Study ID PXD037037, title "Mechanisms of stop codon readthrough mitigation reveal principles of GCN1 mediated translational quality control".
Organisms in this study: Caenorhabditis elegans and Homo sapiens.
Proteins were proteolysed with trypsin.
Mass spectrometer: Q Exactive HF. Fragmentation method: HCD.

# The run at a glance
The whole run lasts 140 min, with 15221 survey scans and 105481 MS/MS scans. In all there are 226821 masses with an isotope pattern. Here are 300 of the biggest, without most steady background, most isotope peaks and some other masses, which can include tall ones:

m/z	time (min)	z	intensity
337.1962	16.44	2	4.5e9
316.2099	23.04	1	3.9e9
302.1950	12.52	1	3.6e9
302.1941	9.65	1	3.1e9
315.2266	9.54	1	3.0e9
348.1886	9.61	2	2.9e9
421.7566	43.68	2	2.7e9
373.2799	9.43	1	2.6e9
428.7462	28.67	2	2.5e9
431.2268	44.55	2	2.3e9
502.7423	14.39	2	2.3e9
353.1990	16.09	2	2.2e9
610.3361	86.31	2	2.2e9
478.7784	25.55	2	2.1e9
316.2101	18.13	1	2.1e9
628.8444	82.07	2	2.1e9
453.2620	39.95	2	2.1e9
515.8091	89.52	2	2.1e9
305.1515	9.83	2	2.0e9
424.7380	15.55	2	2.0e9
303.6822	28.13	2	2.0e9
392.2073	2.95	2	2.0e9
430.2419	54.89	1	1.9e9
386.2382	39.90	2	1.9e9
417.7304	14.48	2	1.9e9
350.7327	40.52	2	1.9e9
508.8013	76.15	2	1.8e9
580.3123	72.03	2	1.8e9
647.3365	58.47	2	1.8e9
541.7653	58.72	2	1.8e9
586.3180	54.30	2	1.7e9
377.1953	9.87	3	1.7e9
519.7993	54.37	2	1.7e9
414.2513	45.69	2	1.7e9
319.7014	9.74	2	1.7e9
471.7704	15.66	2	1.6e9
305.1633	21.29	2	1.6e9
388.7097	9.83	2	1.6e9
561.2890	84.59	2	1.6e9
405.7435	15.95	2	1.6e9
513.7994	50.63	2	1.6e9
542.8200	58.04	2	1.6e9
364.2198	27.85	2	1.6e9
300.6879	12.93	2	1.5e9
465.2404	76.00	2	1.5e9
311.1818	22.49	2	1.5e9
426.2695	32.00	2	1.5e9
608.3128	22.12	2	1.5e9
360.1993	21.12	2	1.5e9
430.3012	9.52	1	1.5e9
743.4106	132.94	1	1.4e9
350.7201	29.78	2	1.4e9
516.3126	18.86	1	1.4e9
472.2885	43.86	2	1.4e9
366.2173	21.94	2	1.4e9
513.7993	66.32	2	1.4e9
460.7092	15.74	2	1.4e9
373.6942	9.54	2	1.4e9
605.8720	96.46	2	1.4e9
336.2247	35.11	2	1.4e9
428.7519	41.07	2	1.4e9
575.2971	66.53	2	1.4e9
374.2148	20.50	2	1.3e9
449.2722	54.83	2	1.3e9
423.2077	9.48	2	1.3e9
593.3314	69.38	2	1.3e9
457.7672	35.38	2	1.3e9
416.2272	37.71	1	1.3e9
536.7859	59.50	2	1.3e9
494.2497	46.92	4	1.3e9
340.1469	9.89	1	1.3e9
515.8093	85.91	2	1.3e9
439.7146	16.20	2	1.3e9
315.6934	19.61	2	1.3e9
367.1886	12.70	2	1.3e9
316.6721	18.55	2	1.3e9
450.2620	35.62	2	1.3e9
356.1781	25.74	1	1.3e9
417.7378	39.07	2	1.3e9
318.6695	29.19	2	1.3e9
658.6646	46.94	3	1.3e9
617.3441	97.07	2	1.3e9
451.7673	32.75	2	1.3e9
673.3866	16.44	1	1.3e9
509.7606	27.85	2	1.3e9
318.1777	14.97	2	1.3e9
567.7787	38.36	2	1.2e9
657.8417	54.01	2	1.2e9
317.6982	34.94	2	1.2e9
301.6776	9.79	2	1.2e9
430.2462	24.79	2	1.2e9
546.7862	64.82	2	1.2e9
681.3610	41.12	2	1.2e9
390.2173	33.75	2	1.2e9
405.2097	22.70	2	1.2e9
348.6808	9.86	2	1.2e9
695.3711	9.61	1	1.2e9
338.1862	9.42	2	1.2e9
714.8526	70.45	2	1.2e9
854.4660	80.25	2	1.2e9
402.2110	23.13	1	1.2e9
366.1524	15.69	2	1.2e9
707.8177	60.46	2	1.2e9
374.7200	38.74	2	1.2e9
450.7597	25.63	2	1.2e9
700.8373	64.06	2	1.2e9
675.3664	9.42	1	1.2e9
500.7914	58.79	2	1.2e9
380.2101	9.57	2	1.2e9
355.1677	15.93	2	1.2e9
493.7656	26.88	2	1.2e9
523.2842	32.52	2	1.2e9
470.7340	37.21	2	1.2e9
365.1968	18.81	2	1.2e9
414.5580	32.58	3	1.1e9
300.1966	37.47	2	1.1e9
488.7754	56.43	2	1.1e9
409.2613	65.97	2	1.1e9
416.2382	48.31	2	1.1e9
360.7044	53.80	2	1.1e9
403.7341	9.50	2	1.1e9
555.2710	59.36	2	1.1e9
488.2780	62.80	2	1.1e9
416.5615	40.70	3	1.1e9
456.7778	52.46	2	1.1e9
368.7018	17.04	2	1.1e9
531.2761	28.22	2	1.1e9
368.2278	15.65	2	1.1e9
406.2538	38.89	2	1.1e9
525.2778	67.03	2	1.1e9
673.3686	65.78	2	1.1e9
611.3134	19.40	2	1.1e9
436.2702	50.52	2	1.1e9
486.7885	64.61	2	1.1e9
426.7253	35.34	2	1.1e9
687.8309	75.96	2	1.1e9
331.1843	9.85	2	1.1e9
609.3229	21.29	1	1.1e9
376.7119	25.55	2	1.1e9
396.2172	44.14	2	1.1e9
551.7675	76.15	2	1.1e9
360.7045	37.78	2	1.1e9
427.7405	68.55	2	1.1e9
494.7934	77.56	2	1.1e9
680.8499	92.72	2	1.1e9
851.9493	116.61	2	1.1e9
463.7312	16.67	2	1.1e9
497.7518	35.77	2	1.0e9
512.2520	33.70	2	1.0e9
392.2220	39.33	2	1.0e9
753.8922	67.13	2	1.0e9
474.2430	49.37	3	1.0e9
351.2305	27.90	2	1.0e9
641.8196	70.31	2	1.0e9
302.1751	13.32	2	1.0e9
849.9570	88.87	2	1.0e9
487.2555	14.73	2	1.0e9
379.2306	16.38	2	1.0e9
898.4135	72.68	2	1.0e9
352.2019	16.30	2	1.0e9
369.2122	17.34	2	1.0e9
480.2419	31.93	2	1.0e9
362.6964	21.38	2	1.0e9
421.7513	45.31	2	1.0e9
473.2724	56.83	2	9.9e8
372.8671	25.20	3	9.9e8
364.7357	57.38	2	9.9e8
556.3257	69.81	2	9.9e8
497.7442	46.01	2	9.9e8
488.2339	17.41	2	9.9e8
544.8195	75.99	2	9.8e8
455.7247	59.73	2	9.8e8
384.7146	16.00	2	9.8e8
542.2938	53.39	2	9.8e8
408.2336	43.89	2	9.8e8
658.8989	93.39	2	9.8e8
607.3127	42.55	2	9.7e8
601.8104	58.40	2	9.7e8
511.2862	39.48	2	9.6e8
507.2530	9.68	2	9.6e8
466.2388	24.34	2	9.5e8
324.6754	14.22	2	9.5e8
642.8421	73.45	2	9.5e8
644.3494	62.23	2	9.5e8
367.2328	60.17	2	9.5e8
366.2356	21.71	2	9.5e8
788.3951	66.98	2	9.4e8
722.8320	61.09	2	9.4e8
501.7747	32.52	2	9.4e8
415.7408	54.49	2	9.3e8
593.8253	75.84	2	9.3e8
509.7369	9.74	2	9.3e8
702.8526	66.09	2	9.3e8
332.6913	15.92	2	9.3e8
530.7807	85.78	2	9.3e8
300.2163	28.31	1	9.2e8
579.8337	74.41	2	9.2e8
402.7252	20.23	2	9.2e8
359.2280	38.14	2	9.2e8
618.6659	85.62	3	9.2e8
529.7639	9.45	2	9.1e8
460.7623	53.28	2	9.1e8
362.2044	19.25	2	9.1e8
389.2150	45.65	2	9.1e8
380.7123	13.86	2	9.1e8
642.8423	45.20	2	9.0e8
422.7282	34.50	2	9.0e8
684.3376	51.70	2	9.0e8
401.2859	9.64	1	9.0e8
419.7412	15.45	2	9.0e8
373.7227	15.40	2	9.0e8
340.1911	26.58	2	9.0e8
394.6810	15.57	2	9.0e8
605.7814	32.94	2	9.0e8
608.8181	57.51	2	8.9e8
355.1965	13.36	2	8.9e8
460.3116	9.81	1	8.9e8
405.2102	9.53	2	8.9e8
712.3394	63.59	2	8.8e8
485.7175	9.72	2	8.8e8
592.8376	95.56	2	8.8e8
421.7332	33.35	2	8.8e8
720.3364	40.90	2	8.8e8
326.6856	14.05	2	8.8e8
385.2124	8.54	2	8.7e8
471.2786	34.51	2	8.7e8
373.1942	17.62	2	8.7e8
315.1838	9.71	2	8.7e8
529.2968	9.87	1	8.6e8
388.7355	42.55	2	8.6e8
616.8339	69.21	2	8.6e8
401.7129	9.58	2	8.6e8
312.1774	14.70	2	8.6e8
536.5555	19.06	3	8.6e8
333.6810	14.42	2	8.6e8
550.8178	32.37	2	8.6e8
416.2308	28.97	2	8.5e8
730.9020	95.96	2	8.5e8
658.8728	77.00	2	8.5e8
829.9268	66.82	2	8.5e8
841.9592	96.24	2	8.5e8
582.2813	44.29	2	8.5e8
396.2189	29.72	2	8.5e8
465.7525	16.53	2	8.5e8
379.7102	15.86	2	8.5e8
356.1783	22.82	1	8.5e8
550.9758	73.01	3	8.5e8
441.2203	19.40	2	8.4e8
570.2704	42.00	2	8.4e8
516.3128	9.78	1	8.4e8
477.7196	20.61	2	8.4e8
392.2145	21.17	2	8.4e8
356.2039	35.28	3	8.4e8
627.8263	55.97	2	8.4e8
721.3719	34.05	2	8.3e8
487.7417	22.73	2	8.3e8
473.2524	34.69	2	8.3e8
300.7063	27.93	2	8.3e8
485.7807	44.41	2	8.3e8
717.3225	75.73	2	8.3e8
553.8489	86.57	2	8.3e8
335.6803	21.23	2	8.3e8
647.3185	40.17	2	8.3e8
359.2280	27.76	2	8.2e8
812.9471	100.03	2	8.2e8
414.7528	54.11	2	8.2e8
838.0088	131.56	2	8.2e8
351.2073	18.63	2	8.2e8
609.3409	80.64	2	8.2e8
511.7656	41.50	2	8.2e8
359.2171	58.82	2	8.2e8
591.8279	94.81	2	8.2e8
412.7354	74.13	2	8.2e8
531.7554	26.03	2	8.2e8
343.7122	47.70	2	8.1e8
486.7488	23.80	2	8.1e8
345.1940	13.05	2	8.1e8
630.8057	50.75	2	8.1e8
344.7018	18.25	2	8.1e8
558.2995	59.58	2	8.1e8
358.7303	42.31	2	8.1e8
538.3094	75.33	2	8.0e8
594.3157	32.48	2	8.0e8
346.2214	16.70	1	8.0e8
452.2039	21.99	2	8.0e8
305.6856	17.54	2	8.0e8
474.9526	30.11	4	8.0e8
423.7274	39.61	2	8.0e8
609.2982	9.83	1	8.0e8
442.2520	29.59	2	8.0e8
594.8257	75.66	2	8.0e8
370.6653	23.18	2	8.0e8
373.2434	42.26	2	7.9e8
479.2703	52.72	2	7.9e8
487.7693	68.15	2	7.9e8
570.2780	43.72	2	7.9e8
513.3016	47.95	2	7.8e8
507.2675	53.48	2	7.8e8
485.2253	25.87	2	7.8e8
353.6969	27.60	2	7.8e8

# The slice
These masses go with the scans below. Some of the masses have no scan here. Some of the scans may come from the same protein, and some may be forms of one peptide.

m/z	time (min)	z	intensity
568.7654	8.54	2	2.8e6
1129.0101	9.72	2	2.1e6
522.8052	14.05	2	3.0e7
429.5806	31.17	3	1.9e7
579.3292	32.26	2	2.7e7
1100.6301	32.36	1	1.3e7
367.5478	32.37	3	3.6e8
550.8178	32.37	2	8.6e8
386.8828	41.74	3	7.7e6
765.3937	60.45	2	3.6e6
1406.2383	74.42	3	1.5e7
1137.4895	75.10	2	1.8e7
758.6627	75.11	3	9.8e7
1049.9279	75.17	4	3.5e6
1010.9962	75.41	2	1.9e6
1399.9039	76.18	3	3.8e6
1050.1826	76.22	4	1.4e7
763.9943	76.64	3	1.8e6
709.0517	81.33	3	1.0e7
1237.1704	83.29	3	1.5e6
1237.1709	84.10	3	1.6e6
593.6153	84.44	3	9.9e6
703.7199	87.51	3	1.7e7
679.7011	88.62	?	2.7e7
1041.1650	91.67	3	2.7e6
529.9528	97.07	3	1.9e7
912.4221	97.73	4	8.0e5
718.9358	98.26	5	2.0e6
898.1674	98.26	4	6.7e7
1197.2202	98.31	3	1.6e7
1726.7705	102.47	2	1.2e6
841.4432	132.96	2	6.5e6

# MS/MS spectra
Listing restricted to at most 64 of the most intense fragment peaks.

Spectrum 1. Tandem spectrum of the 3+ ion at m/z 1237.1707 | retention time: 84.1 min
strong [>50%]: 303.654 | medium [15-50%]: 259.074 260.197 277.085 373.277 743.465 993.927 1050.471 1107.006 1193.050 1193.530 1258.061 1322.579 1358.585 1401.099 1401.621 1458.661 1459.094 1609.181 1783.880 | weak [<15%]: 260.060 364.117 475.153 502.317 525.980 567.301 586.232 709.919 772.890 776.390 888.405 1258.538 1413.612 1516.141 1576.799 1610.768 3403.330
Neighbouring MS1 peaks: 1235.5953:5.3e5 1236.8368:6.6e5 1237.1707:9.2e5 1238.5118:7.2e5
Labelled peaks: 260.197 = y2 | 373.277 = y3 | 502.317 = y4 | 743.465 = y6 | 1193.530 = y21^2 | 1258.061 = y22^2 | 1322.579 = y23^2 | 1401.621 = y25^2 | 1459.094 = y26^2 | 1609.181 = y30^2 | 277.085 = b2 | 364.117 = b3 | 259.074 = b2-H2O | 475.153 = b4-H2O
Plausible peptides:
1. M(ox)ESEGGADDSAEEGDLLDDDDN(-nh3)EDRGDDQLELIK | 25%
Source protein: Heterogeneous nuclear ribonucleoproteins C1/C2 (HNRNPC, P07910, Homo sapiens), if the peptide is right

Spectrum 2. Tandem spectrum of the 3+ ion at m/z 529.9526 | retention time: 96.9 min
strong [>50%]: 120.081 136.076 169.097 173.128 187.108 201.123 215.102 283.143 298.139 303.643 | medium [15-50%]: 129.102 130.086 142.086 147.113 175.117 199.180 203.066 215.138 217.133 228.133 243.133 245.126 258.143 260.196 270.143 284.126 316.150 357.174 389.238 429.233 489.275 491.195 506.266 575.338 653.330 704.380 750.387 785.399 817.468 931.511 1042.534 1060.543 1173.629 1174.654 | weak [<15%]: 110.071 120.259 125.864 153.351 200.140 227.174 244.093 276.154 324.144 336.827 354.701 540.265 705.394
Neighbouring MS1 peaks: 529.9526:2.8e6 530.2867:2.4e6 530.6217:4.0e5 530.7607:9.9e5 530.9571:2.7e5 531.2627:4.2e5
Labelled peaks: 147.113 = y1 | 276.154 = y2 | 389.238 = y3 | 575.338 = y4 | 704.380 = y5 | 817.468 = y6 | 931.511 = y7 | 1060.543 = y8 | 1173.629 = y9 | 215.102 = b2 | 129.102 = y1-H2O | 130.086 = y1-NH3 | 258.143 = y2-H2O | 1042.534 = y8-H2O | 284.126 = b3-H2O | 187.108 = a2 | 298.139 = internal-DSL-H2O | 316.150 = internal-DSL | 357.174 = internal-LEN | 429.233 = internal-LEK(cm)
Plausible peptides:
1. VDSLLENLEK(cm)IEK | 75%
Source protein: Heterogeneous nuclear ribonucleoproteins C1/C2 (HNRNPC, P07910, Homo sapiens) (or a close relative), if the peptide is right

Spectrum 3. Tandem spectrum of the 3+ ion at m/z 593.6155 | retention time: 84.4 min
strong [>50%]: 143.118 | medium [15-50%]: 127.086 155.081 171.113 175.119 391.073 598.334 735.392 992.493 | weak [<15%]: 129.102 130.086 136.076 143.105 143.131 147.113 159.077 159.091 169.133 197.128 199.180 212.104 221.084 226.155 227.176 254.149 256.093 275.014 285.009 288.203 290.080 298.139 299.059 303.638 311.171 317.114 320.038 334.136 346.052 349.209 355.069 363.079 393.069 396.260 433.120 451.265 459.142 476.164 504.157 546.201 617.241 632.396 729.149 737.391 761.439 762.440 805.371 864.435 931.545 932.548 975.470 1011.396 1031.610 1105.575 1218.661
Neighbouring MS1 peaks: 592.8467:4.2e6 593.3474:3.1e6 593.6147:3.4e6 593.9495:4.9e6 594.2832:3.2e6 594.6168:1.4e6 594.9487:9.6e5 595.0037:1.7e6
Labelled peaks: 175.119 = y1 | 288.203 = y2 | 451.265 = y3 | 171.113 = b2 | 143.118 = a2 | 136.076 = immonium Y
Plausible peptides:
1. GLRFDESPDYM(ox)YLR at M+1 | 25%
Source protein: Casein kinase I isoform alpha (kin-19, P42168, Caenorhabditis elegans), if the peptide is right

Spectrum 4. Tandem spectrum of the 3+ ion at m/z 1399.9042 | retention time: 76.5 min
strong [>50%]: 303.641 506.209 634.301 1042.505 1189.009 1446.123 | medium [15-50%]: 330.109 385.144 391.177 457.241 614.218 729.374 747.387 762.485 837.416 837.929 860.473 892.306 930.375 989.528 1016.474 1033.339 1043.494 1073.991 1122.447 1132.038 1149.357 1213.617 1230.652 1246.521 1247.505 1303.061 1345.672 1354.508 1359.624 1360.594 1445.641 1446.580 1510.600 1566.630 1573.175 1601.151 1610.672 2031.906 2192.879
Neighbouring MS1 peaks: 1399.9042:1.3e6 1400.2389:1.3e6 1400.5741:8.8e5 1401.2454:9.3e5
Labelled peaks: 391.177 = y3 | 506.209 = y4 | 634.301 = y5 | 747.387 = y6 | 860.473 = y7 | 989.528 = y8 | 1230.652 = y10 | 1345.672 = y11 | 837.416 = y14^2 | 2031.906 = y17 | 1016.474 = y17^2 | 1073.991 = y18^2 | 1189.009 = y20^2 | 1246.521 = y21^2 | 1303.061 = y22^2 | 1359.624 = y23^2 | 1445.641 = y25^2 | 892.306 = b9 | 729.374 = y6-H2O | 1213.617 = y10-NH3 | 330.109 = b3-H2O
Plausible peptides:
1. MESEGGADDSAEEGDLLDDDDNEDRGDDQLELIKDDEK | 90%
Source protein: Heterogeneous nuclear ribonucleoproteins C1/C2 (HNRNPC, P07910, Homo sapiens)

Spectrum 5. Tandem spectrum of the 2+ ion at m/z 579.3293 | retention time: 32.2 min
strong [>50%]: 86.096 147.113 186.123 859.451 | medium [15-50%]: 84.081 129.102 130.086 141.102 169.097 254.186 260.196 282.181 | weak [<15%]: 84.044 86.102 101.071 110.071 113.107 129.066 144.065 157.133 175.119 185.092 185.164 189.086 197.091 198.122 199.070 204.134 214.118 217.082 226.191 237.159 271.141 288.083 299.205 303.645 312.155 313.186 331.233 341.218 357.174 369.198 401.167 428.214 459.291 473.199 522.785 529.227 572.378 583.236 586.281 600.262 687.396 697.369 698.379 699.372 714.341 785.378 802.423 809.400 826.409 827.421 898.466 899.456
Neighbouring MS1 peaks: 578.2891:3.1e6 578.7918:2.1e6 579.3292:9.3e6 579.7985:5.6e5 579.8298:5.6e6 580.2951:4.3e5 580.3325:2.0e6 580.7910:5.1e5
Labelled peaks: 147.113 = y1 | 260.196 = y2 | 331.233 = y3 | 459.291 = y4 | 572.378 = y5 | 687.396 = y6 | 802.423 = y7 | 859.451 = y8 | 522.785 = y9^2 | 299.205 = b2 | 586.281 = b5 | 699.372 = b6 | 827.421 = b7 | 898.466 = b8 | 129.102 = y1-H2O | 130.086 = y1-NH3 | 282.181 = b2-NH3 | 809.400 = b7-H2O | 288.083 = internal-GDD | 313.186 = internal-LQA | 357.174 = internal-DLQ | 401.167 = internal-GDDL | 428.214 = internal-DLQA | 473.199 = internal-K(cam)GDD | 84.044 = immonium Q-NH3 | 84.081 = immonium K-NH3 | 86.096 = immonium L/I | 101.071 = immonium Q
Plausible peptides:
1. LK(cam)GDDLQAIK | 75%
Source protein: Heterogeneous nuclear ribonucleoproteins C1/C2 (HNRNPC, P07910, Homo sapiens) (or a close relative), if the peptide is right

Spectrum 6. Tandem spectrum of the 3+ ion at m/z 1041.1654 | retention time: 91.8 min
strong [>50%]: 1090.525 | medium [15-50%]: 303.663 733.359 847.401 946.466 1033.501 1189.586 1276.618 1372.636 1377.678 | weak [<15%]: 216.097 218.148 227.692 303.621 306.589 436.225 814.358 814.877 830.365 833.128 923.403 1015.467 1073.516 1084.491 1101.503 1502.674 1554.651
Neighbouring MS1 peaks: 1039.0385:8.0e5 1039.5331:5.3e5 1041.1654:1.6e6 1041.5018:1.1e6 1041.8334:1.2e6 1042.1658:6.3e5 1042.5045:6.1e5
Labelled peaks: 436.225 = y3 | 733.359 = y6 | 847.401 = y7 | 946.466 = y8 | 1033.501 = y9 | 1090.525 = y10 | 1189.586 = y11 | 1276.618 = y12 | 1377.678 = y13 | 1101.503 = b11 | 1372.636 = b14 | 830.365 = y7-NH3 | 1073.516 = y10-NH3 | 814.358 = b17-H2O^2
Plausible peptides:
1. TEQGGAHFSVSSLAEGSVTSVGSVNPAENFR | 90%
Source protein: X-ray repair cross-complementing protein 5 (XRCC5, P13010, Homo sapiens)

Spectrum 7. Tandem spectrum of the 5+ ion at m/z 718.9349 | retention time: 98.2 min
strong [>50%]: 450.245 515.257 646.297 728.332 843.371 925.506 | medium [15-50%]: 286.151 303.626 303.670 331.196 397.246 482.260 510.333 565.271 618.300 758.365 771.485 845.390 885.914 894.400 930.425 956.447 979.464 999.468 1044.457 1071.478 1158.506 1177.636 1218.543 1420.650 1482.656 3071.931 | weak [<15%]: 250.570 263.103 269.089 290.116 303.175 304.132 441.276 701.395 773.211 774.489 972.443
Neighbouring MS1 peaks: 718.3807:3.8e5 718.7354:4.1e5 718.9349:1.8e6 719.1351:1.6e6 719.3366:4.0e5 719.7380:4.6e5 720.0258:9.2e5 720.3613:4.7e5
Labelled peaks: 303.175 = y2 | 450.245 = y3 | 565.271 = y4 | 728.332 = y5 | 843.371 = y6 | 956.447 = y7 | 1071.478 = y8 | 1218.543 = y9 | 515.257 = b5 | 646.297 = b6 | 894.400 = b17^2 | 999.468 = b19^2 | 286.151 = y2-NH3 | 618.300 = a6 | 263.103 = internal-FD
Plausible peptides:
1. RSAAEMYGSVTEHPSPSPLLSSSFDLDYDFQR at M+1 | 90%
Source protein: Heterogeneous nuclear ribonucleoproteins C1/C2 (HNRNPC, P07910, Homo sapiens)

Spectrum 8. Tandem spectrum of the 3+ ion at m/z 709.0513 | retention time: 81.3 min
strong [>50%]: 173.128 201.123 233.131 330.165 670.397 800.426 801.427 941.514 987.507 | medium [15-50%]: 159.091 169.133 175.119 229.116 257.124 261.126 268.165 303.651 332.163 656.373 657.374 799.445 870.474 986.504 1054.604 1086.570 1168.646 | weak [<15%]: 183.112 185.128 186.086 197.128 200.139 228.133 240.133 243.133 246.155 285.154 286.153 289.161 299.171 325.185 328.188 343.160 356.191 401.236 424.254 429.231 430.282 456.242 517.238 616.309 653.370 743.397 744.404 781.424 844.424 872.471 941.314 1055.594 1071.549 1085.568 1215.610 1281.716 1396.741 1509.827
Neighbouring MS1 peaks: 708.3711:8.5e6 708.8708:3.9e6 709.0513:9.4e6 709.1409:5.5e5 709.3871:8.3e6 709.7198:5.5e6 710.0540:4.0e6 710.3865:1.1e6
Labelled peaks: 175.119 = y1 | 289.161 = y2 | 670.397 = y5 | 799.445 = y6 | 870.474 = y7 | 941.514 = y8 | 1054.604 = y9 | 1168.646 = y10 | 1281.716 = y11 | 1396.741 = y12 | 1509.827 = y13 | 261.126 = b2 | 332.163 = b3 | 517.238 = b5 | 616.309 = b6 | 844.424 = b8 | 1071.549 = b10 | 653.370 = y5-NH3 | 781.424 = y6-H2O | 197.128 = b2-CH4SO | 268.165 = b3-CH4SO | 325.185 = b4-CH4SO | 233.131 = a2 | 257.124 = internal-AGQ | 285.154 = internal-GQV | 299.171 = internal-NLA | 328.188 = internal-VLD | 343.160 = internal-DIN | 356.191 = internal-AGQV | 456.242 = internal-QVLD
Plausible peptides:
1. M(ox)IAGQVLDINLAAEPK(cam)VNR | 70%
Source protein: Heterogeneous nuclear ribonucleoproteins C1/C2 (HNRNPC, P07910, Homo sapiens), if the peptide is right

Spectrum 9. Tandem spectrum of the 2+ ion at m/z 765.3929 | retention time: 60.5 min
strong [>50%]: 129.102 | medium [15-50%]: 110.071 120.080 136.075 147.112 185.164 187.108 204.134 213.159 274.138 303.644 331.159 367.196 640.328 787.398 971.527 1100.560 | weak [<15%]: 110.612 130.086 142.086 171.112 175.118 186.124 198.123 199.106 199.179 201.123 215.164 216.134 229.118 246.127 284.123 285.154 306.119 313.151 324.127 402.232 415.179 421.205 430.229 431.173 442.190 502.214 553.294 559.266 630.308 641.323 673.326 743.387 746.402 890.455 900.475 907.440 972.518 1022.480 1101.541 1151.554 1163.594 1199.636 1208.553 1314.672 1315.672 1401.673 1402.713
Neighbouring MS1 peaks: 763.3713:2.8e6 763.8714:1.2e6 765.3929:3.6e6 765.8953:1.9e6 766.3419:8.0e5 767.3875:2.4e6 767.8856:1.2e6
Labelled peaks: 147.112 = y1 | 204.134 = y2 | 367.196 = y3 | 553.294 = y4 | 640.328 = y5 | 787.398 = y6 | 900.475 = y7 | 971.527 = y8 | 1100.560 = y9 | 1199.636 = y10 | 1314.672 = y11 | 1401.673 = y12 | 216.134 = b2 | 331.159 = b3 | 430.229 = b4 | 559.266 = b5 | 630.308 = b6 | 743.387 = b7 | 890.455 = b8 | 1163.594 = b10 | 129.102 = y1-H2O | 130.086 = y1-NH3 | 186.124 = y2-H2O | 187.108 = y2-NH3 | 198.123 = b2-H2O | 199.106 = b2-NH3 | 313.151 = b3-H2O | 402.232 = a4 | 201.123 = internal-VE-CO | 229.118 = internal-VE | 274.138 = internal-SK(cm) | 415.179 = internal-DVEA | 421.205 = internal-FSK(cm) | 431.173 = internal-SDVE | 120.080 = immonium F | 136.075 = immonium Y | 1315.672 = y11 13C
Plausible peptides:
1. KSDVEAIFSK(cm)YGK | 75%
Source protein: Heterogeneous nuclear ribonucleoproteins C1/C2 (HNRNPC, P07910, Homo sapiens) (or a close relative), if the peptide is right

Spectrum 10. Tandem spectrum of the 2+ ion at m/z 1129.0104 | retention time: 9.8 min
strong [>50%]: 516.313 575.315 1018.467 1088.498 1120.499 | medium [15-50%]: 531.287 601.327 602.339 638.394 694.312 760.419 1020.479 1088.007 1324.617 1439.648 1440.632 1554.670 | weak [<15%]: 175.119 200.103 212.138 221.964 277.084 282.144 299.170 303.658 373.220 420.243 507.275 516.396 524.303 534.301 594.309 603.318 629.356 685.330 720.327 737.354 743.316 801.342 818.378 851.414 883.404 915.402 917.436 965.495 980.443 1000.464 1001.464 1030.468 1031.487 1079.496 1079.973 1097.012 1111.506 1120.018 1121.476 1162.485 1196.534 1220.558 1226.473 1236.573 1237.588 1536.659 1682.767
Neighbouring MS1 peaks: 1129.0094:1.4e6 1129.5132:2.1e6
Labelled peaks: 420.243 = y4 | 507.275 = y5 | 594.309 = y6 | 851.414 = y8 | 980.443 = y9 | 1196.534 = y11 | 1324.617 = y12 | 1439.648 = y13 | 720.327 = y13^2 | 1554.670 = y14 | 1682.767 = y15 | 915.402 = y16^2 | 200.103 = b2 | 299.170 = b3 | 818.378 = b7 | 1536.659 = y14-H2O | 883.404 = y16-CH4SO^2 | 282.144 = b3-NH3 | 685.330 = b6-H2O | 801.342 = b7-NH3 | 1097.012 = prec-CH4SO^2 | 1120.018 = prec-H2O^2 | 1120.499 = prec-NH3^2
Plausible peptides:
1. QAVEM(ox)KN(deam)DKSEEEQSSSSVK | 99%
Source protein: Heterogeneous nuclear ribonucleoproteins C1/C2 (HNRNPC, P07910, Homo sapiens)

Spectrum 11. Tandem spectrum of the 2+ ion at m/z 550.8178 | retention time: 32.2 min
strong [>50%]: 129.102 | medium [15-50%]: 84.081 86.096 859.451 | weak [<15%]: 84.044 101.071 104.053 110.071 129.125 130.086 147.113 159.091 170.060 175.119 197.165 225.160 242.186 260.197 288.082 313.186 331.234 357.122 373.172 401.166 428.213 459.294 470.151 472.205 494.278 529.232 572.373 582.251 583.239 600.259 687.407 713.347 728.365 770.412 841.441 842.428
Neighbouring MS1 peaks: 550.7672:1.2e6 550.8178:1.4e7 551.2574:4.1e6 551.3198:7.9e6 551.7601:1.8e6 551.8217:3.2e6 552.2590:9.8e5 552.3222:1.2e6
Labelled peaks: 147.113 = y1 | 260.197 = y2 | 331.234 = y3 | 459.294 = y4 | 572.373 = y5 | 687.407 = y6 | 859.451 = y8 | 494.278 = y9^2 | 242.186 = b2 | 770.412 = b7 | 841.441 = b8 | 129.102 = y1-H2O | 130.086 = y1-NH3 | 842.428 = y8-NH3 | 225.160 = b2-NH3 | 288.082 = internal-GDD | 313.186 = internal-LQA | 401.166 = internal-GDDL | 428.213 = internal-DLQA | 472.205 = internal-DDLQ | 84.044 = immonium Q-NH3 | 84.081 = immonium K-NH3 | 86.096 = immonium L/I | 101.071 = immonium Q
Plausible peptides:
1. LKGDDLQAIK | 99%
Source protein: Heterogeneous nuclear ribonucleoproteins C1/C2 (HNRNPC, P07910, Homo sapiens) (or a close relative)

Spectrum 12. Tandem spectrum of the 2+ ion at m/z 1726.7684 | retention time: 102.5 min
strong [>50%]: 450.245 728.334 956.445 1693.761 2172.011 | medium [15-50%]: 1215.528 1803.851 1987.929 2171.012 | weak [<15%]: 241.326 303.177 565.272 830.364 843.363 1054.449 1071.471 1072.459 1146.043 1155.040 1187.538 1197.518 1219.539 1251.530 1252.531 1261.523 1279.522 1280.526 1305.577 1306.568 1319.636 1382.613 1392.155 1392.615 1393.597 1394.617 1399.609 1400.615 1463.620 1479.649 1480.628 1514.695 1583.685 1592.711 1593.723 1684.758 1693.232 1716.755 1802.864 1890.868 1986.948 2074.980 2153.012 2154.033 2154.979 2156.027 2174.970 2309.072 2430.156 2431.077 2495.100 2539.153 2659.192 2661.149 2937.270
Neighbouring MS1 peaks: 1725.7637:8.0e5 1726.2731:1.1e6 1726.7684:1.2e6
Labelled peaks: 303.177 = y2 | 450.245 = y3 | 565.272 = y4 | 728.334 = y5 | 843.363 = y6 | 956.445 = y7 | 1071.471 = y8 | 1305.577 = y10 | 1392.615 = y11 | 1479.649 = y12 | 1592.711 = y13 | 1802.864 = y15 | 1986.948 = y17 | 2171.012 = y19 | 1279.522 = b12 | 1463.620 = b14 | 1054.449 = y8-NH3 | 2153.012 = y19-H2O | 1146.043 = y20-NH3^2 | 1215.528 = b12-CH4SO | 1261.523 = b12-H2O | 1399.609 = b14-CH4SO | 1583.685 = b16-CH4SO | 1251.530 = a12 | 1716.755 = prec-NH3^2 | 1252.531 = a12 13C | 1280.526 = b12 13C | 1400.615 = b14-CH4SO 13C | 1593.723 = y13 13C | 2154.033 = y19-H2O 13C | 2172.011 = y19 13C
Plausible peptides:
1. SAAEM(ox)YGSVTEHPSPSPLLSSSFDLDYDFQR at M+3 | 90%
Source protein: Heterogeneous nuclear ribonucleoproteins C1/C2 (HNRNPC, P07910, Homo sapiens)

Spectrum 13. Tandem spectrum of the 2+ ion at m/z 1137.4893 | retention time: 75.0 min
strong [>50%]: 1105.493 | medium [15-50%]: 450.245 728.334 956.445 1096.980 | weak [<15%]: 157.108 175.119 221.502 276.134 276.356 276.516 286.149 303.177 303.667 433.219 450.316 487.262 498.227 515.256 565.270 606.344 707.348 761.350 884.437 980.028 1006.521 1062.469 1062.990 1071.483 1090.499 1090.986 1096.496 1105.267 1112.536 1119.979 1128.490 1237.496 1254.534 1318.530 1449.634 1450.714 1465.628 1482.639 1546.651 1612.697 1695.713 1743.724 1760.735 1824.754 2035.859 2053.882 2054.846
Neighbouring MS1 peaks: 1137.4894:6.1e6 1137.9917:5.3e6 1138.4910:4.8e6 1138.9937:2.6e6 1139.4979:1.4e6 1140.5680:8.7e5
Labelled peaks: 175.119 = y1 | 303.177 = y2 | 450.245 = y3 | 565.270 = y4 | 728.334 = y5 | 956.445 = y7 | 1071.483 = y8 | 1449.634 = y12 | 1612.697 = y13 | 515.256 = b5 | 1318.530 = b12 | 1546.651 = b14 | 1824.754 = b16 | 157.108 = y1-H2O | 286.149 = y2-NH3 | 433.219 = y3-NH3 | 2053.882 = y18-CH4SO | 498.227 = b5-NH3 | 1254.534 = b12-CH4SO | 1482.639 = b14-CH4SO | 1760.735 = b16-CH4SO | 2035.859 = b18-CH4SO | 487.262 = a5 | 1105.493 = prec-CH4SO^2 | 1128.490 = prec-H2O^2
Plausible peptides:
1. RSAAEM(ox)YGSSFDLDYDFQR | 99%
Source protein: a variant or close relative of Heterogeneous nuclear ribonucleoproteins C1/C2 (HNRNPC, P07910, Homo sapiens)

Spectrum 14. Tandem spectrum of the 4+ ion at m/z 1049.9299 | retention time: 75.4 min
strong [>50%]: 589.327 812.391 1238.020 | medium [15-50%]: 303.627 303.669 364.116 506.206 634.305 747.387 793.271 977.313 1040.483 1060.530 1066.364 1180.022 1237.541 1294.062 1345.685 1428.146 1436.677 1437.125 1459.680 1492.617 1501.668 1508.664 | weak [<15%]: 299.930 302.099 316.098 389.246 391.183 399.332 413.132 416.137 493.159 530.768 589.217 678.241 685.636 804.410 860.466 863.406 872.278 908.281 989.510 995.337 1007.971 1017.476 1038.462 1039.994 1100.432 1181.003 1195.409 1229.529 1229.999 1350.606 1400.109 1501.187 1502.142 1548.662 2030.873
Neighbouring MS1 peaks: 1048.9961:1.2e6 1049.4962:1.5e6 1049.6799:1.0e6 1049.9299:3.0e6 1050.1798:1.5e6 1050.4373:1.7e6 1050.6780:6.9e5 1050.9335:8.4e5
Labelled peaks: 391.183 = y3 | 506.206 = y4 | 634.305 = y5 | 747.387 = y6 | 860.466 = y7 | 989.510 = y8 | 1345.685 = y11 | 1007.971 = y17^2 | 1238.020 = y21^2 | 1437.125 = y25^2 | 1501.668 = y26^2 | 364.116 = b3 | 493.159 = b4 | 678.241 = b7 | 793.271 = b8 | 908.281 = b9 | 995.337 = b10 | 1066.364 = b11 | 1195.409 = b12 | 1400.109 = y24-NH3^2 | 1428.146 = y25-H2O^2 | 1492.617 = y26-H2O^2 | 977.313 = b10-H2O | 302.099 = internal-ADD
Plausible peptides:
1. M(ox)ESEGGADDSAEEGDLLDDDDN(-nh3)EDRGDDQLELIKDDEK | 35%
Source protein: Heterogeneous nuclear ribonucleoproteins C1/C2 (HNRNPC, P07910, Homo sapiens), if the peptide is right

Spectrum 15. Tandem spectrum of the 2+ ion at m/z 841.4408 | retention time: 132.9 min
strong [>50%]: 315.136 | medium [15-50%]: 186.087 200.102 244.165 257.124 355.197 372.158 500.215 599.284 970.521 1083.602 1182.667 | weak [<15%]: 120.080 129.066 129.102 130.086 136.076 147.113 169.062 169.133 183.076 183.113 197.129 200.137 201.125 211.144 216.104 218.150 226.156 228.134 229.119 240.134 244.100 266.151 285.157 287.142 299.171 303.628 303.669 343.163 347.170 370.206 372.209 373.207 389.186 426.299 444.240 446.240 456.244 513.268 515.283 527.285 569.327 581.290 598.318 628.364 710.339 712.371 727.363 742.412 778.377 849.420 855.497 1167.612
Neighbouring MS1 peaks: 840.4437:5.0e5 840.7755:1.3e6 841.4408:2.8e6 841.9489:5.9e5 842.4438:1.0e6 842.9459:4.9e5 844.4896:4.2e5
Labelled peaks: no ion series assigned
Plausible peptides: no confident match

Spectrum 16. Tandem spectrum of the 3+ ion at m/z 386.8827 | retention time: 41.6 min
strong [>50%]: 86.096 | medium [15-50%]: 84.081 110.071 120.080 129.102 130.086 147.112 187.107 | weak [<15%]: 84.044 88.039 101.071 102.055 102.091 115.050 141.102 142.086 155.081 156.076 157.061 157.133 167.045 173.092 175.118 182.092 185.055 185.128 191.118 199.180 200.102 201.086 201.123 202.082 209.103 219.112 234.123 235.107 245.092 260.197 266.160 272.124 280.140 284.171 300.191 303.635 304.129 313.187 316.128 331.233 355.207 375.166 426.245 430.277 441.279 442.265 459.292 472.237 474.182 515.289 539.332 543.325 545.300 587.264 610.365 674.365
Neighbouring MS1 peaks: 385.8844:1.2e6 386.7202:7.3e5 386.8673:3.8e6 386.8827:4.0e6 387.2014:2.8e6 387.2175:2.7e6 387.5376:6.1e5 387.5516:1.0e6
Compared with scan 11, the neutral mass is about 58.01 Da heavier. The peaks in common include scan 11's y1, y2, y3 and y4. Moved by the same mass: that scan's b2 to 300.191.
Labelled peaks: 147.112 = y1 | 260.197 = y2 | 331.233 = y3 | 459.292 = y4 | 300.191 = b2 | 472.237 = b4 | 587.264 = b5 | 129.102 = y1-H2O | 130.086 = y1-NH3 | 441.279 = y4-H2O | 442.265 = y4-NH3 | 142.086 = b2-NH3^2 | 313.187 = internal-LQA | 474.182 = internal-K(cm)GDD | 84.044 = immonium Q-NH3 | 84.081 = immonium K-NH3 | 86.096 = immonium L/I | 88.039 = immonium D | 101.071 = immonium Q
Plausible peptides:
1. LK(cm)GDDLQAIK | 75%
Source protein: Heterogeneous nuclear ribonucleoproteins C1/C2 (HNRNPC, P07910, Homo sapiens) (or a close relative), if the peptide is right

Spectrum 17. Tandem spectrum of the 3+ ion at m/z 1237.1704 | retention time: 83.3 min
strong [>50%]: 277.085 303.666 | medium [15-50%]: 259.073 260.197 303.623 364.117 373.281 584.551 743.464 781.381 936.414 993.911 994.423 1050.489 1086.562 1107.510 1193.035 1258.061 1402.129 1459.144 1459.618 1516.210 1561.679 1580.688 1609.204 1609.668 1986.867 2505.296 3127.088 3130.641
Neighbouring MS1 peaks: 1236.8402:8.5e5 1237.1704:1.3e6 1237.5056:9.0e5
Labelled peaks: 260.197 = y2 | 373.281 = y3 | 743.464 = y6 | 994.423 = y17^2 | 1107.510 = y19^2 | 1258.061 = y22^2 | 1459.144 = y26^2 | 1580.688 = y29^2 | 277.085 = b2 | 364.117 = b3 | 259.073 = b2-H2O
Plausible peptides:
1. M(ox)ESEGGADDSAEEGDLLDDDDN(-nh3)EDRGDDQLELIK | 30%
Source protein: Heterogeneous nuclear ribonucleoproteins C1/C2 (HNRNPC, P07910, Homo sapiens), if the peptide is right

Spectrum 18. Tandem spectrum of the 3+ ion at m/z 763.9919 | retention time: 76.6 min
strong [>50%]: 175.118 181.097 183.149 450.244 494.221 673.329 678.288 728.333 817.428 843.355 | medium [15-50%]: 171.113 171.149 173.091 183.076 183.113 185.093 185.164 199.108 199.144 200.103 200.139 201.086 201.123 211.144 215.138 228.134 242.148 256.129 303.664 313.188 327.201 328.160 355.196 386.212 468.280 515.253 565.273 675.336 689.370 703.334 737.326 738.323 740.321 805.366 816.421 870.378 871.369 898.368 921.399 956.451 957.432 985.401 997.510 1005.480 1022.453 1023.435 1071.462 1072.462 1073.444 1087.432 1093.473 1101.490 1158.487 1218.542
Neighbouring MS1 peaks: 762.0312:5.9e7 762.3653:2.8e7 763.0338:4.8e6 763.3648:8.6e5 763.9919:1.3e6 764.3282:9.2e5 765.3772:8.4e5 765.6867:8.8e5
Compared with scan 13, this peptide measures about 15.99 Da heavier. Recurring here: scan 13's b5, y1, y3, y4, y5, y7 and y8.
Labelled peaks: 175.118 = y1 | 450.244 = y3 | 565.273 = y4 | 728.333 = y5 | 843.355 = y6 | 956.451 = y7 | 1071.462 = y8 | 1218.542 = y9 | 386.212 = b4 | 515.253 = b5 | 678.288 = b6 | 898.368 = b8 | 985.401 = b9 | 870.378 = a8 | 1072.462 = y8 13C
Plausible peptides:
1. RSAAEM(diox)YGSSFDLDYDFQR | 90%
Source protein: a variant or close relative of Heterogeneous nuclear ribonucleoproteins C1/C2 (HNRNPC, P07910, Homo sapiens)

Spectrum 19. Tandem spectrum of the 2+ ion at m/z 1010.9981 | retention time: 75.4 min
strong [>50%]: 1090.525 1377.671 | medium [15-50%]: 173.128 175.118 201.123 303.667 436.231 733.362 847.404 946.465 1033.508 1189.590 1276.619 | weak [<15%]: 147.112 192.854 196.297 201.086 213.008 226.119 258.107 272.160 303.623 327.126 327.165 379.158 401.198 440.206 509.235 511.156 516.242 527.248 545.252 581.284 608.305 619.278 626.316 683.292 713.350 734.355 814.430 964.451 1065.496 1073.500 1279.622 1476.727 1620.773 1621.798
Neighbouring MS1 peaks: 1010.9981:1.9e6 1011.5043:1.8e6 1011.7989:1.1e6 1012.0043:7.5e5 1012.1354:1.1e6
Compared with scan 6, the neutral mass is about 1100.49 Da lighter. The peaks in common include scan 6's y6, y7, y8, y9, y10, y11, y12 and y13.
Labelled peaks: 175.118 = y1 | 436.231 = y3 | 733.362 = y6 | 847.404 = y7 | 946.465 = y8 | 1033.508 = y9 | 1090.525 = y10 | 1189.590 = y11 | 1276.619 = y12 | 1377.671 = y13 | 1476.727 = y14 | 1620.773 = y16 | 201.123 = b2 | 272.160 = b3 | 401.198 = b4 | 545.252 = b6 | 619.278 = y5-NH3 | 1073.500 = y10-NH3 | 440.206 = b5-H2O | 527.248 = b6-H2O | 626.316 = b7-H2O | 173.128 = a2 | 201.086 = internal-AE | 258.107 = internal-AEG
Plausible peptides:
1. SLAEGSVTSVGSVNPAENFR | 99%
Source protein: X-ray repair cross-complementing protein 5 (XRCC5, P13010, Homo sapiens)

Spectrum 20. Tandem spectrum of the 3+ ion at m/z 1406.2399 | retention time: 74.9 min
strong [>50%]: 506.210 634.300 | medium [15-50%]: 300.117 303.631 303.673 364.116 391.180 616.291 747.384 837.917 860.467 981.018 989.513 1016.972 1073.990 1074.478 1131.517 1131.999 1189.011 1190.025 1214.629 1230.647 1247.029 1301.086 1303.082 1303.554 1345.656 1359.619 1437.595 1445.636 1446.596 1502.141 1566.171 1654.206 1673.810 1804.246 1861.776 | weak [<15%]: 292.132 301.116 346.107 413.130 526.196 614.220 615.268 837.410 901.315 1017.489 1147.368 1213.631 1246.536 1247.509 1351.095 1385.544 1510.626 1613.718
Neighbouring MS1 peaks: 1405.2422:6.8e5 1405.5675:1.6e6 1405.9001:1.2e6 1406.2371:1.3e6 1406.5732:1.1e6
Labelled peaks: 391.180 = y3 | 506.210 = y4 | 634.300 = y5 | 747.384 = y6 | 860.467 = y7 | 989.513 = y8 | 1230.647 = y10 | 1345.656 = y11 | 1673.810 = y14 | 837.410 = y14^2 | 1073.990 = y18^2 | 1131.517 = y19^2 | 1189.011 = y20^2 | 1246.536 = y21^2 | 1303.082 = y22^2 | 1359.619 = y23^2 | 1445.636 = y25^2 | 1804.246 = y32^2 | 364.116 = b3 | 616.291 = y5-H2O | 1213.631 = y10-NH3 | 1351.095 = y23-NH3^2 | 1566.171 = y27-NH3^2 | 300.117 = b3-CH4SO | 346.107 = b3-H2O | 837.917 = y14^2 13C | 1214.629 = y10-NH3 13C | 1247.029 = y21^2 13C
Plausible peptides:
1. M(ox)ESEGGADDSAEEGDLLDDDDNEDRGDDQLELIKDDEK at M+3 | 60%
2. M(ox)ESEGGADDSAEEGDLLDDDDN(deam)EDRGDDQLELIKDDEK at M+2 | 30%
The extra dalton could be deamidation or an isotope peak.
Source protein: Heterogeneous nuclear ribonucleoproteins C1/C2 (HNRNPC, P07910, Homo sapiens)

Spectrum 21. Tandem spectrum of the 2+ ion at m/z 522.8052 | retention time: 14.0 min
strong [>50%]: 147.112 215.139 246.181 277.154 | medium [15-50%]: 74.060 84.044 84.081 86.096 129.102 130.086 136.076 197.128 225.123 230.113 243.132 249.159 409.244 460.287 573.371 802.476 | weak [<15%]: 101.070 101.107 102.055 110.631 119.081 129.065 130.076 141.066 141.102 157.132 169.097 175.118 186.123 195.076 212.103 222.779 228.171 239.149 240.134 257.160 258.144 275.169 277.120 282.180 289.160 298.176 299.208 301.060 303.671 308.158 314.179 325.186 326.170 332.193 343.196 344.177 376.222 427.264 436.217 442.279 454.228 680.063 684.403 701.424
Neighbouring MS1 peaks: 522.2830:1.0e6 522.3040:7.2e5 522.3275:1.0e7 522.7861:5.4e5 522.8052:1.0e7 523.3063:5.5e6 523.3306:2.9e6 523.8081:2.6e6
Labelled peaks: 147.112 = y1 | 275.169 = y2 | 460.287 = y3 | 573.371 = y4 | 701.424 = y5 | 802.476 = y6 | 243.132 = b2 | 344.177 = b3 | 129.102 = y1-H2O | 130.086 = y1-NH3 | 257.160 = y2-H2O | 258.144 = y2-NH3 | 684.403 = y5-NH3 | 225.123 = b2-H2O | 326.170 = b3-H2O | 454.228 = b4-H2O | 102.055 = a1 | 215.139 = a2 | 325.186 = internal-LTQ-H2O | 343.196 = internal-LTQ | 427.264 = internal-QIK(cam) | 74.060 = immonium T | 84.044 = immonium E-H2O | 84.081 = immonium K-NH3 | 86.096 = immonium L/I | 101.070 = immonium Q | 101.107 = immonium K
Plausible peptides:
1. ELTQIK(cam)QK | 75%
Source protein: Heterogeneous nuclear ribonucleoproteins C1/C2 (HNRNPC, P07910, Homo sapiens) (or a close relative), if the peptide is right

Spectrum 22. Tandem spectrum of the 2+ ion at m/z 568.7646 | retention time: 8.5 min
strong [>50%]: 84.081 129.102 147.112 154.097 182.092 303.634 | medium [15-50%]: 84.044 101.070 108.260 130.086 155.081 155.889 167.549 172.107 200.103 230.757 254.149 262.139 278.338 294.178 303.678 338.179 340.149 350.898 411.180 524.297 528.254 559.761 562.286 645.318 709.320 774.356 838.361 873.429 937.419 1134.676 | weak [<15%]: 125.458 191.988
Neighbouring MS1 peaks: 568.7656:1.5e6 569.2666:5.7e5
Labelled peaks: 147.112 = y1 | 262.139 = y2 | 562.286 = y4 | 709.320 = y5 | 838.361 = y6 | 937.419 = y7 | 200.103 = b2 | 129.102 = y1-H2O | 130.086 = y1-NH3 | 645.318 = y5-CH4SO | 774.356 = y6-CH4SO | 873.429 = y7-CH4SO | 182.092 = b2-H2O | 101.070 = a1 | 172.107 = a2 | 559.761 = prec-H2O^2 | 84.044 = immonium E-H2O | 84.081 = immonium K-NH3
Plausible peptides:
1. QAVEM(ox)K(cm)NDK | 75%
Source protein: Heterogeneous nuclear ribonucleoproteins C1/C2 (HNRNPC, P07910, Homo sapiens), if the peptide is right

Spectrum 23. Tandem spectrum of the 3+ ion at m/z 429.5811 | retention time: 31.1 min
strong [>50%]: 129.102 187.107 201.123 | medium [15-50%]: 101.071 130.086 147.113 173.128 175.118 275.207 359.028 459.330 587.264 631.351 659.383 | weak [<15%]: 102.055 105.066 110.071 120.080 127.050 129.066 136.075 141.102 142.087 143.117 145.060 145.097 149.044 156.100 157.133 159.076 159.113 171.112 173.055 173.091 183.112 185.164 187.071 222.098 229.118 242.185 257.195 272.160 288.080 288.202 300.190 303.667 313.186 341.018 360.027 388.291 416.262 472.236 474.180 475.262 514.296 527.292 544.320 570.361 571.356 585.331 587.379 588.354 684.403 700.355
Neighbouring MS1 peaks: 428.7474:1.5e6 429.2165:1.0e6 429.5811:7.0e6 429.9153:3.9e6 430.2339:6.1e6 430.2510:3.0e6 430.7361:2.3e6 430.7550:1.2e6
Labelled peaks: 147.113 = y1 | 275.207 = y2 | 388.291 = y3 | 459.330 = y4 | 587.379 = y5 | 300.190 = b2 | 472.236 = b4 | 587.264 = b5 | 700.355 = b6 | 129.102 = y1-H2O | 130.086 = y1-NH3 | 257.195 = y2-H2O | 570.361 = y5-NH3 | 142.087 = b2-NH3^2 | 101.071 = immonium Q
Plausible peptides:
1. LK(cm)GDDLQAIKK | 70%
Source protein: Heterogeneous nuclear ribonucleoproteins C1/C2 (HNRNPC, P07910, Homo sapiens), if the peptide is right

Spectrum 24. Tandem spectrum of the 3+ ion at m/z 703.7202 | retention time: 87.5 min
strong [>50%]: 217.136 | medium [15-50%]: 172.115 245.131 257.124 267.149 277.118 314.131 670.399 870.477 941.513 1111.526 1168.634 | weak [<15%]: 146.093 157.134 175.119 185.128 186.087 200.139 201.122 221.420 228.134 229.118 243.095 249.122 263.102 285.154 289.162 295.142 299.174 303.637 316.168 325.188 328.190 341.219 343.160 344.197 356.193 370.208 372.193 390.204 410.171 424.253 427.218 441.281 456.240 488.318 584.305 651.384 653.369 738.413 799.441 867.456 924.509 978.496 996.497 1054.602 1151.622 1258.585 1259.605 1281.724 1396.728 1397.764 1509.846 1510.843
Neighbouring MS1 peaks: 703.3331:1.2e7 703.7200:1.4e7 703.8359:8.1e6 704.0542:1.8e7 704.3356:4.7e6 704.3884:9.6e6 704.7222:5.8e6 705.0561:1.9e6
Labelled peaks: 175.119 = y1 | 289.162 = y2 | 670.399 = y5 | 799.441 = y6 | 870.477 = y7 | 1054.602 = y9 | 1281.724 = y11 | 1509.846 = y13 | 245.131 = b2 | 316.168 = b3 | 941.513 = b9 | 1168.634 = b11 | 653.369 = y5-NH3 | 924.509 = y17-NH3^2 | 1151.622 = b11-NH3 | 217.136 = a2 | 157.134 = internal-IA-CO | 185.128 = internal-IA | 186.087 = internal-GQ | 200.139 = internal-QV-CO | 201.122 = internal-LD-CO | 228.134 = internal-QV | 229.118 = internal-LD | 257.124 = internal-AGQ | 285.154 = internal-GQV | 341.219 = internal-QVL | 343.160 = internal-DIN | 356.193 = internal-AGQV | 370.208 = internal-IAGQ | 1510.843 = y13 13C
Plausible peptides:
1. MIAGQVLDINLAAEPK(cam)VNR | 70%
Source protein: Heterogeneous nuclear ribonucleoproteins C1/C2 (HNRNPC, P07910, Homo sapiens), if the peptide is right

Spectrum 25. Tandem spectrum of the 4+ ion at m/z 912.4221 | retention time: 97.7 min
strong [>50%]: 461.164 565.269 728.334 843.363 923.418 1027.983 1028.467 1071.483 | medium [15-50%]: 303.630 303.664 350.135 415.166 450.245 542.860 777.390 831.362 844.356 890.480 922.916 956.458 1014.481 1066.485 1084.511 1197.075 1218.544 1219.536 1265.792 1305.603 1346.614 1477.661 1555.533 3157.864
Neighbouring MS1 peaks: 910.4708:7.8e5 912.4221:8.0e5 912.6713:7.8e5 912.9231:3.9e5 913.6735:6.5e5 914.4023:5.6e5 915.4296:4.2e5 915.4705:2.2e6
Labelled peaks: 450.245 = y3 | 565.269 = y4 | 728.334 = y5 | 843.363 = y6 | 956.458 = y7 | 1071.483 = y8 | 1218.544 = y9 | 922.916 = b17^2 | 1027.983 = b19^2 | 1084.511 = b20^2 | 1066.485 = b29^3 | 350.135 = internal-SFD | 923.418 = b17^2 13C
Plausible peptides:
1. RSAAEMYGSVTEH(cam)PSPSPLLSSSFDLDYDFQR | 10%
2. RSAAE(cam)MYGSVTEHPSPSPLLSSSFDLDYDFQR | 10%
3. (cam)-RSAAEMYGSVTEHPSPSPLLSSSFDLDYDFQR | 5%
The peaks do not settle the modification site.
Source protein: Heterogeneous nuclear ribonucleoproteins C1/C2 (HNRNPC, P07910, Homo sapiens), if the peptide is right

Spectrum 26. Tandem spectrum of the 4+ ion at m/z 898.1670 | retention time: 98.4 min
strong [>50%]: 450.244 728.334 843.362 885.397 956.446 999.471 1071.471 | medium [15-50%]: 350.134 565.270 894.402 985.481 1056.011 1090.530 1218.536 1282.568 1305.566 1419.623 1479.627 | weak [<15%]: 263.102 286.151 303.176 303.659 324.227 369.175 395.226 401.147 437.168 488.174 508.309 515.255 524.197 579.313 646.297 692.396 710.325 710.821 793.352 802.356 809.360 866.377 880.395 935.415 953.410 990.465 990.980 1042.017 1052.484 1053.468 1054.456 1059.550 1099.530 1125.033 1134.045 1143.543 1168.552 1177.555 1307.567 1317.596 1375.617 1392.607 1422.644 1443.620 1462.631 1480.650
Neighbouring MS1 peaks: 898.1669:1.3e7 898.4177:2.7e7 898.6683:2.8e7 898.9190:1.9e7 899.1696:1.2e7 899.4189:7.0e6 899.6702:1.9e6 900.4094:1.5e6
Labelled peaks: 303.176 = y2 | 450.244 = y3 | 565.270 = y4 | 728.334 = y5 | 843.362 = y6 | 956.446 = y7 | 1071.471 = y8 | 1218.536 = y9 | 1305.566 = y10 | 1392.607 = y11 | 1479.627 = y12 | 515.255 = b5 | 646.297 = b6 | 809.360 = b7 | 866.377 = b8 | 953.410 = b9 | 1052.484 = b10 | 1282.568 = b12 | 1419.623 = b13 | 710.325 = b13^2 | 802.356 = b15^2 | 894.402 = b17^2 | 999.471 = b19^2 | 1056.011 = b20^2 | 1099.530 = b21^2 | 1317.596 = b25^2 | 286.151 = y2-NH3 | 1053.468 = y8-H2O | 1054.456 = y8-NH3 | 935.415 = b9-H2O | 793.352 = b15-H2O^2 | 885.397 = b17-H2O^2 | 990.465 = b19-H2O^2 | 1090.530 = b21-H2O^2 | 1134.045 = b22-H2O^2 | 1177.555 = b23-H2O^2 | 1422.644 = b27-H2O^2 | 263.102 = internal-FD | 324.227 = internal-PLL | 350.134 = internal-SFD | 369.175 = internal-PSPS | 395.226 = internal-PSPL | 437.168 = internal-SSFD | 508.309 = internal-PSPLL | 579.313 = internal-PSPSPL | 710.821 = b13^2 13C
Plausible peptides:
1. RSAAEMYGSVTEHPSPSPLLSSSFDLDYDFQR | 99%
Source protein: Heterogeneous nuclear ribonucleoproteins C1/C2 (HNRNPC, P07910, Homo sapiens)

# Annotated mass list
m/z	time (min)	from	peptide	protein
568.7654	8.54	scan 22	QAVEM(ox)K(cm)NDK (uncertain)	HNRNPC, if the peptide is right
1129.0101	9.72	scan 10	QAVEM(ox)KN(deam)DKSEEEQSSSSVK	HNRNPC
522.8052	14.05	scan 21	ELTQIK(cam)QK (uncertain)	HNRNPC (or a close relative), if the peptide is right
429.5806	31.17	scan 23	LK(cm)GDDLQAIKK (uncertain)	HNRNPC, if the peptide is right
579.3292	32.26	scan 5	LK(cam)GDDLQAIK (uncertain)	HNRNPC (or a close relative), if the peptide is right
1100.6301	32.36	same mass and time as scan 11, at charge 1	LKGDDLQAIK	HNRNPC (or a close relative)
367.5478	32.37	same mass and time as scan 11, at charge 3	LKGDDLQAIK	HNRNPC (or a close relative)
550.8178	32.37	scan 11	LKGDDLQAIK	HNRNPC (or a close relative)
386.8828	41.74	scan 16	LK(cm)GDDLQAIK (uncertain)	HNRNPC (or a close relative), if the peptide is right
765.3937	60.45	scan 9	KSDVEAIFSK(cm)YGK (uncertain)	HNRNPC (or a close relative), if the peptide is right
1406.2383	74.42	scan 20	M(ox)ESEGGADDSAEEGDLLDDDDNEDRGDDQLELIKDDEK at M+3 (uncertain)	HNRNPC
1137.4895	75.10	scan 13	RSAAEM(ox)YGSSFDLDYDFQR	a variant or close relative of HNRNPC
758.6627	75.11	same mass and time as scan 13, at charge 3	RSAAEM(ox)YGSSFDLDYDFQR	a variant or close relative of HNRNPC
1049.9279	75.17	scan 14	M(ox)ESEGGADDSAEEGDLLDDDDN(-nh3)EDRGDDQLELIKDDEK (only a guess)	HNRNPC, if the peptide is right
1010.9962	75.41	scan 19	SLAEGSVTSVGSVNPAENFR	XRCC5
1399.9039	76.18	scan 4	MESEGGADDSAEEGDLLDDDDNEDRGDDQLELIKDDEK	HNRNPC
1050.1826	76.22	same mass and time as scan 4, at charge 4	MESEGGADDSAEEGDLLDDDDNEDRGDDQLELIKDDEK	HNRNPC
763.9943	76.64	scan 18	RSAAEM(diox)YGSSFDLDYDFQR	a variant or close relative of HNRNPC
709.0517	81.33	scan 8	M(ox)IAGQVLDINLAAEPK(cam)VNR (uncertain)	HNRNPC, if the peptide is right
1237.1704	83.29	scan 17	M(ox)ESEGGADDSAEEGDLLDDDDN(-nh3)EDRGDDQLELIK (only a guess)	HNRNPC, if the peptide is right
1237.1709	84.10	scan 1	M(ox)ESEGGADDSAEEGDLLDDDDN(-nh3)EDRGDDQLELIK (only a guess)	HNRNPC, if the peptide is right
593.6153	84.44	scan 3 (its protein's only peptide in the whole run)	GLRFDESPDYM(ox)YLR at M+1 (only a guess)	kin-19, if the peptide is right (rests on one peptide)
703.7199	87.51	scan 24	MIAGQVLDINLAAEPK(cam)VNR (uncertain)	HNRNPC, if the peptide is right
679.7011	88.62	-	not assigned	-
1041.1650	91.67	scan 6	TEQGGAHFSVSSLAEGSVTSVGSVNPAENFR	XRCC5
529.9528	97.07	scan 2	VDSLLENLEK(cm)IEK (uncertain)	HNRNPC (or a close relative), if the peptide is right
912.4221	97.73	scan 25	RSAAEMYGSVTEH(cam)PSPSPLLSSSFDLDYDFQR (only a guess)	HNRNPC, if the peptide is right
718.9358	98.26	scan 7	RSAAEMYGSVTEHPSPSPLLSSSFDLDYDFQR at M+1	HNRNPC
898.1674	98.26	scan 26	RSAAEMYGSVTEHPSPSPLLSSSFDLDYDFQR	HNRNPC
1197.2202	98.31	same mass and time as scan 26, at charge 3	RSAAEMYGSVTEHPSPSPLLSSSFDLDYDFQR	HNRNPC
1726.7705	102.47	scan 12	SAAEM(ox)YGSVTEHPSPSPLLSSSFDLDYDFQR at M+3	HNRNPC
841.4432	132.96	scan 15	not assigned	-

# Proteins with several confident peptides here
- Scans 4, 7, 10, 11, 12, 13, 18, 20 and 26: 6 peptides of Heterogeneous nuclear ribonucleoproteins C1/C2 (HNRNPC, P07910, Homo sapiens) or of its close relatives. Scans 1, 2, 5, 8, 9, 14, 16, 17, 21, 22, 23, 24 and 25 may belong here too.
- Scans 6 and 19: 2 peptides of X-ray repair cross-complementing protein 5 (XRCC5, P13010, Homo sapiens). These scans cover residues 569-599 of its 732 residues.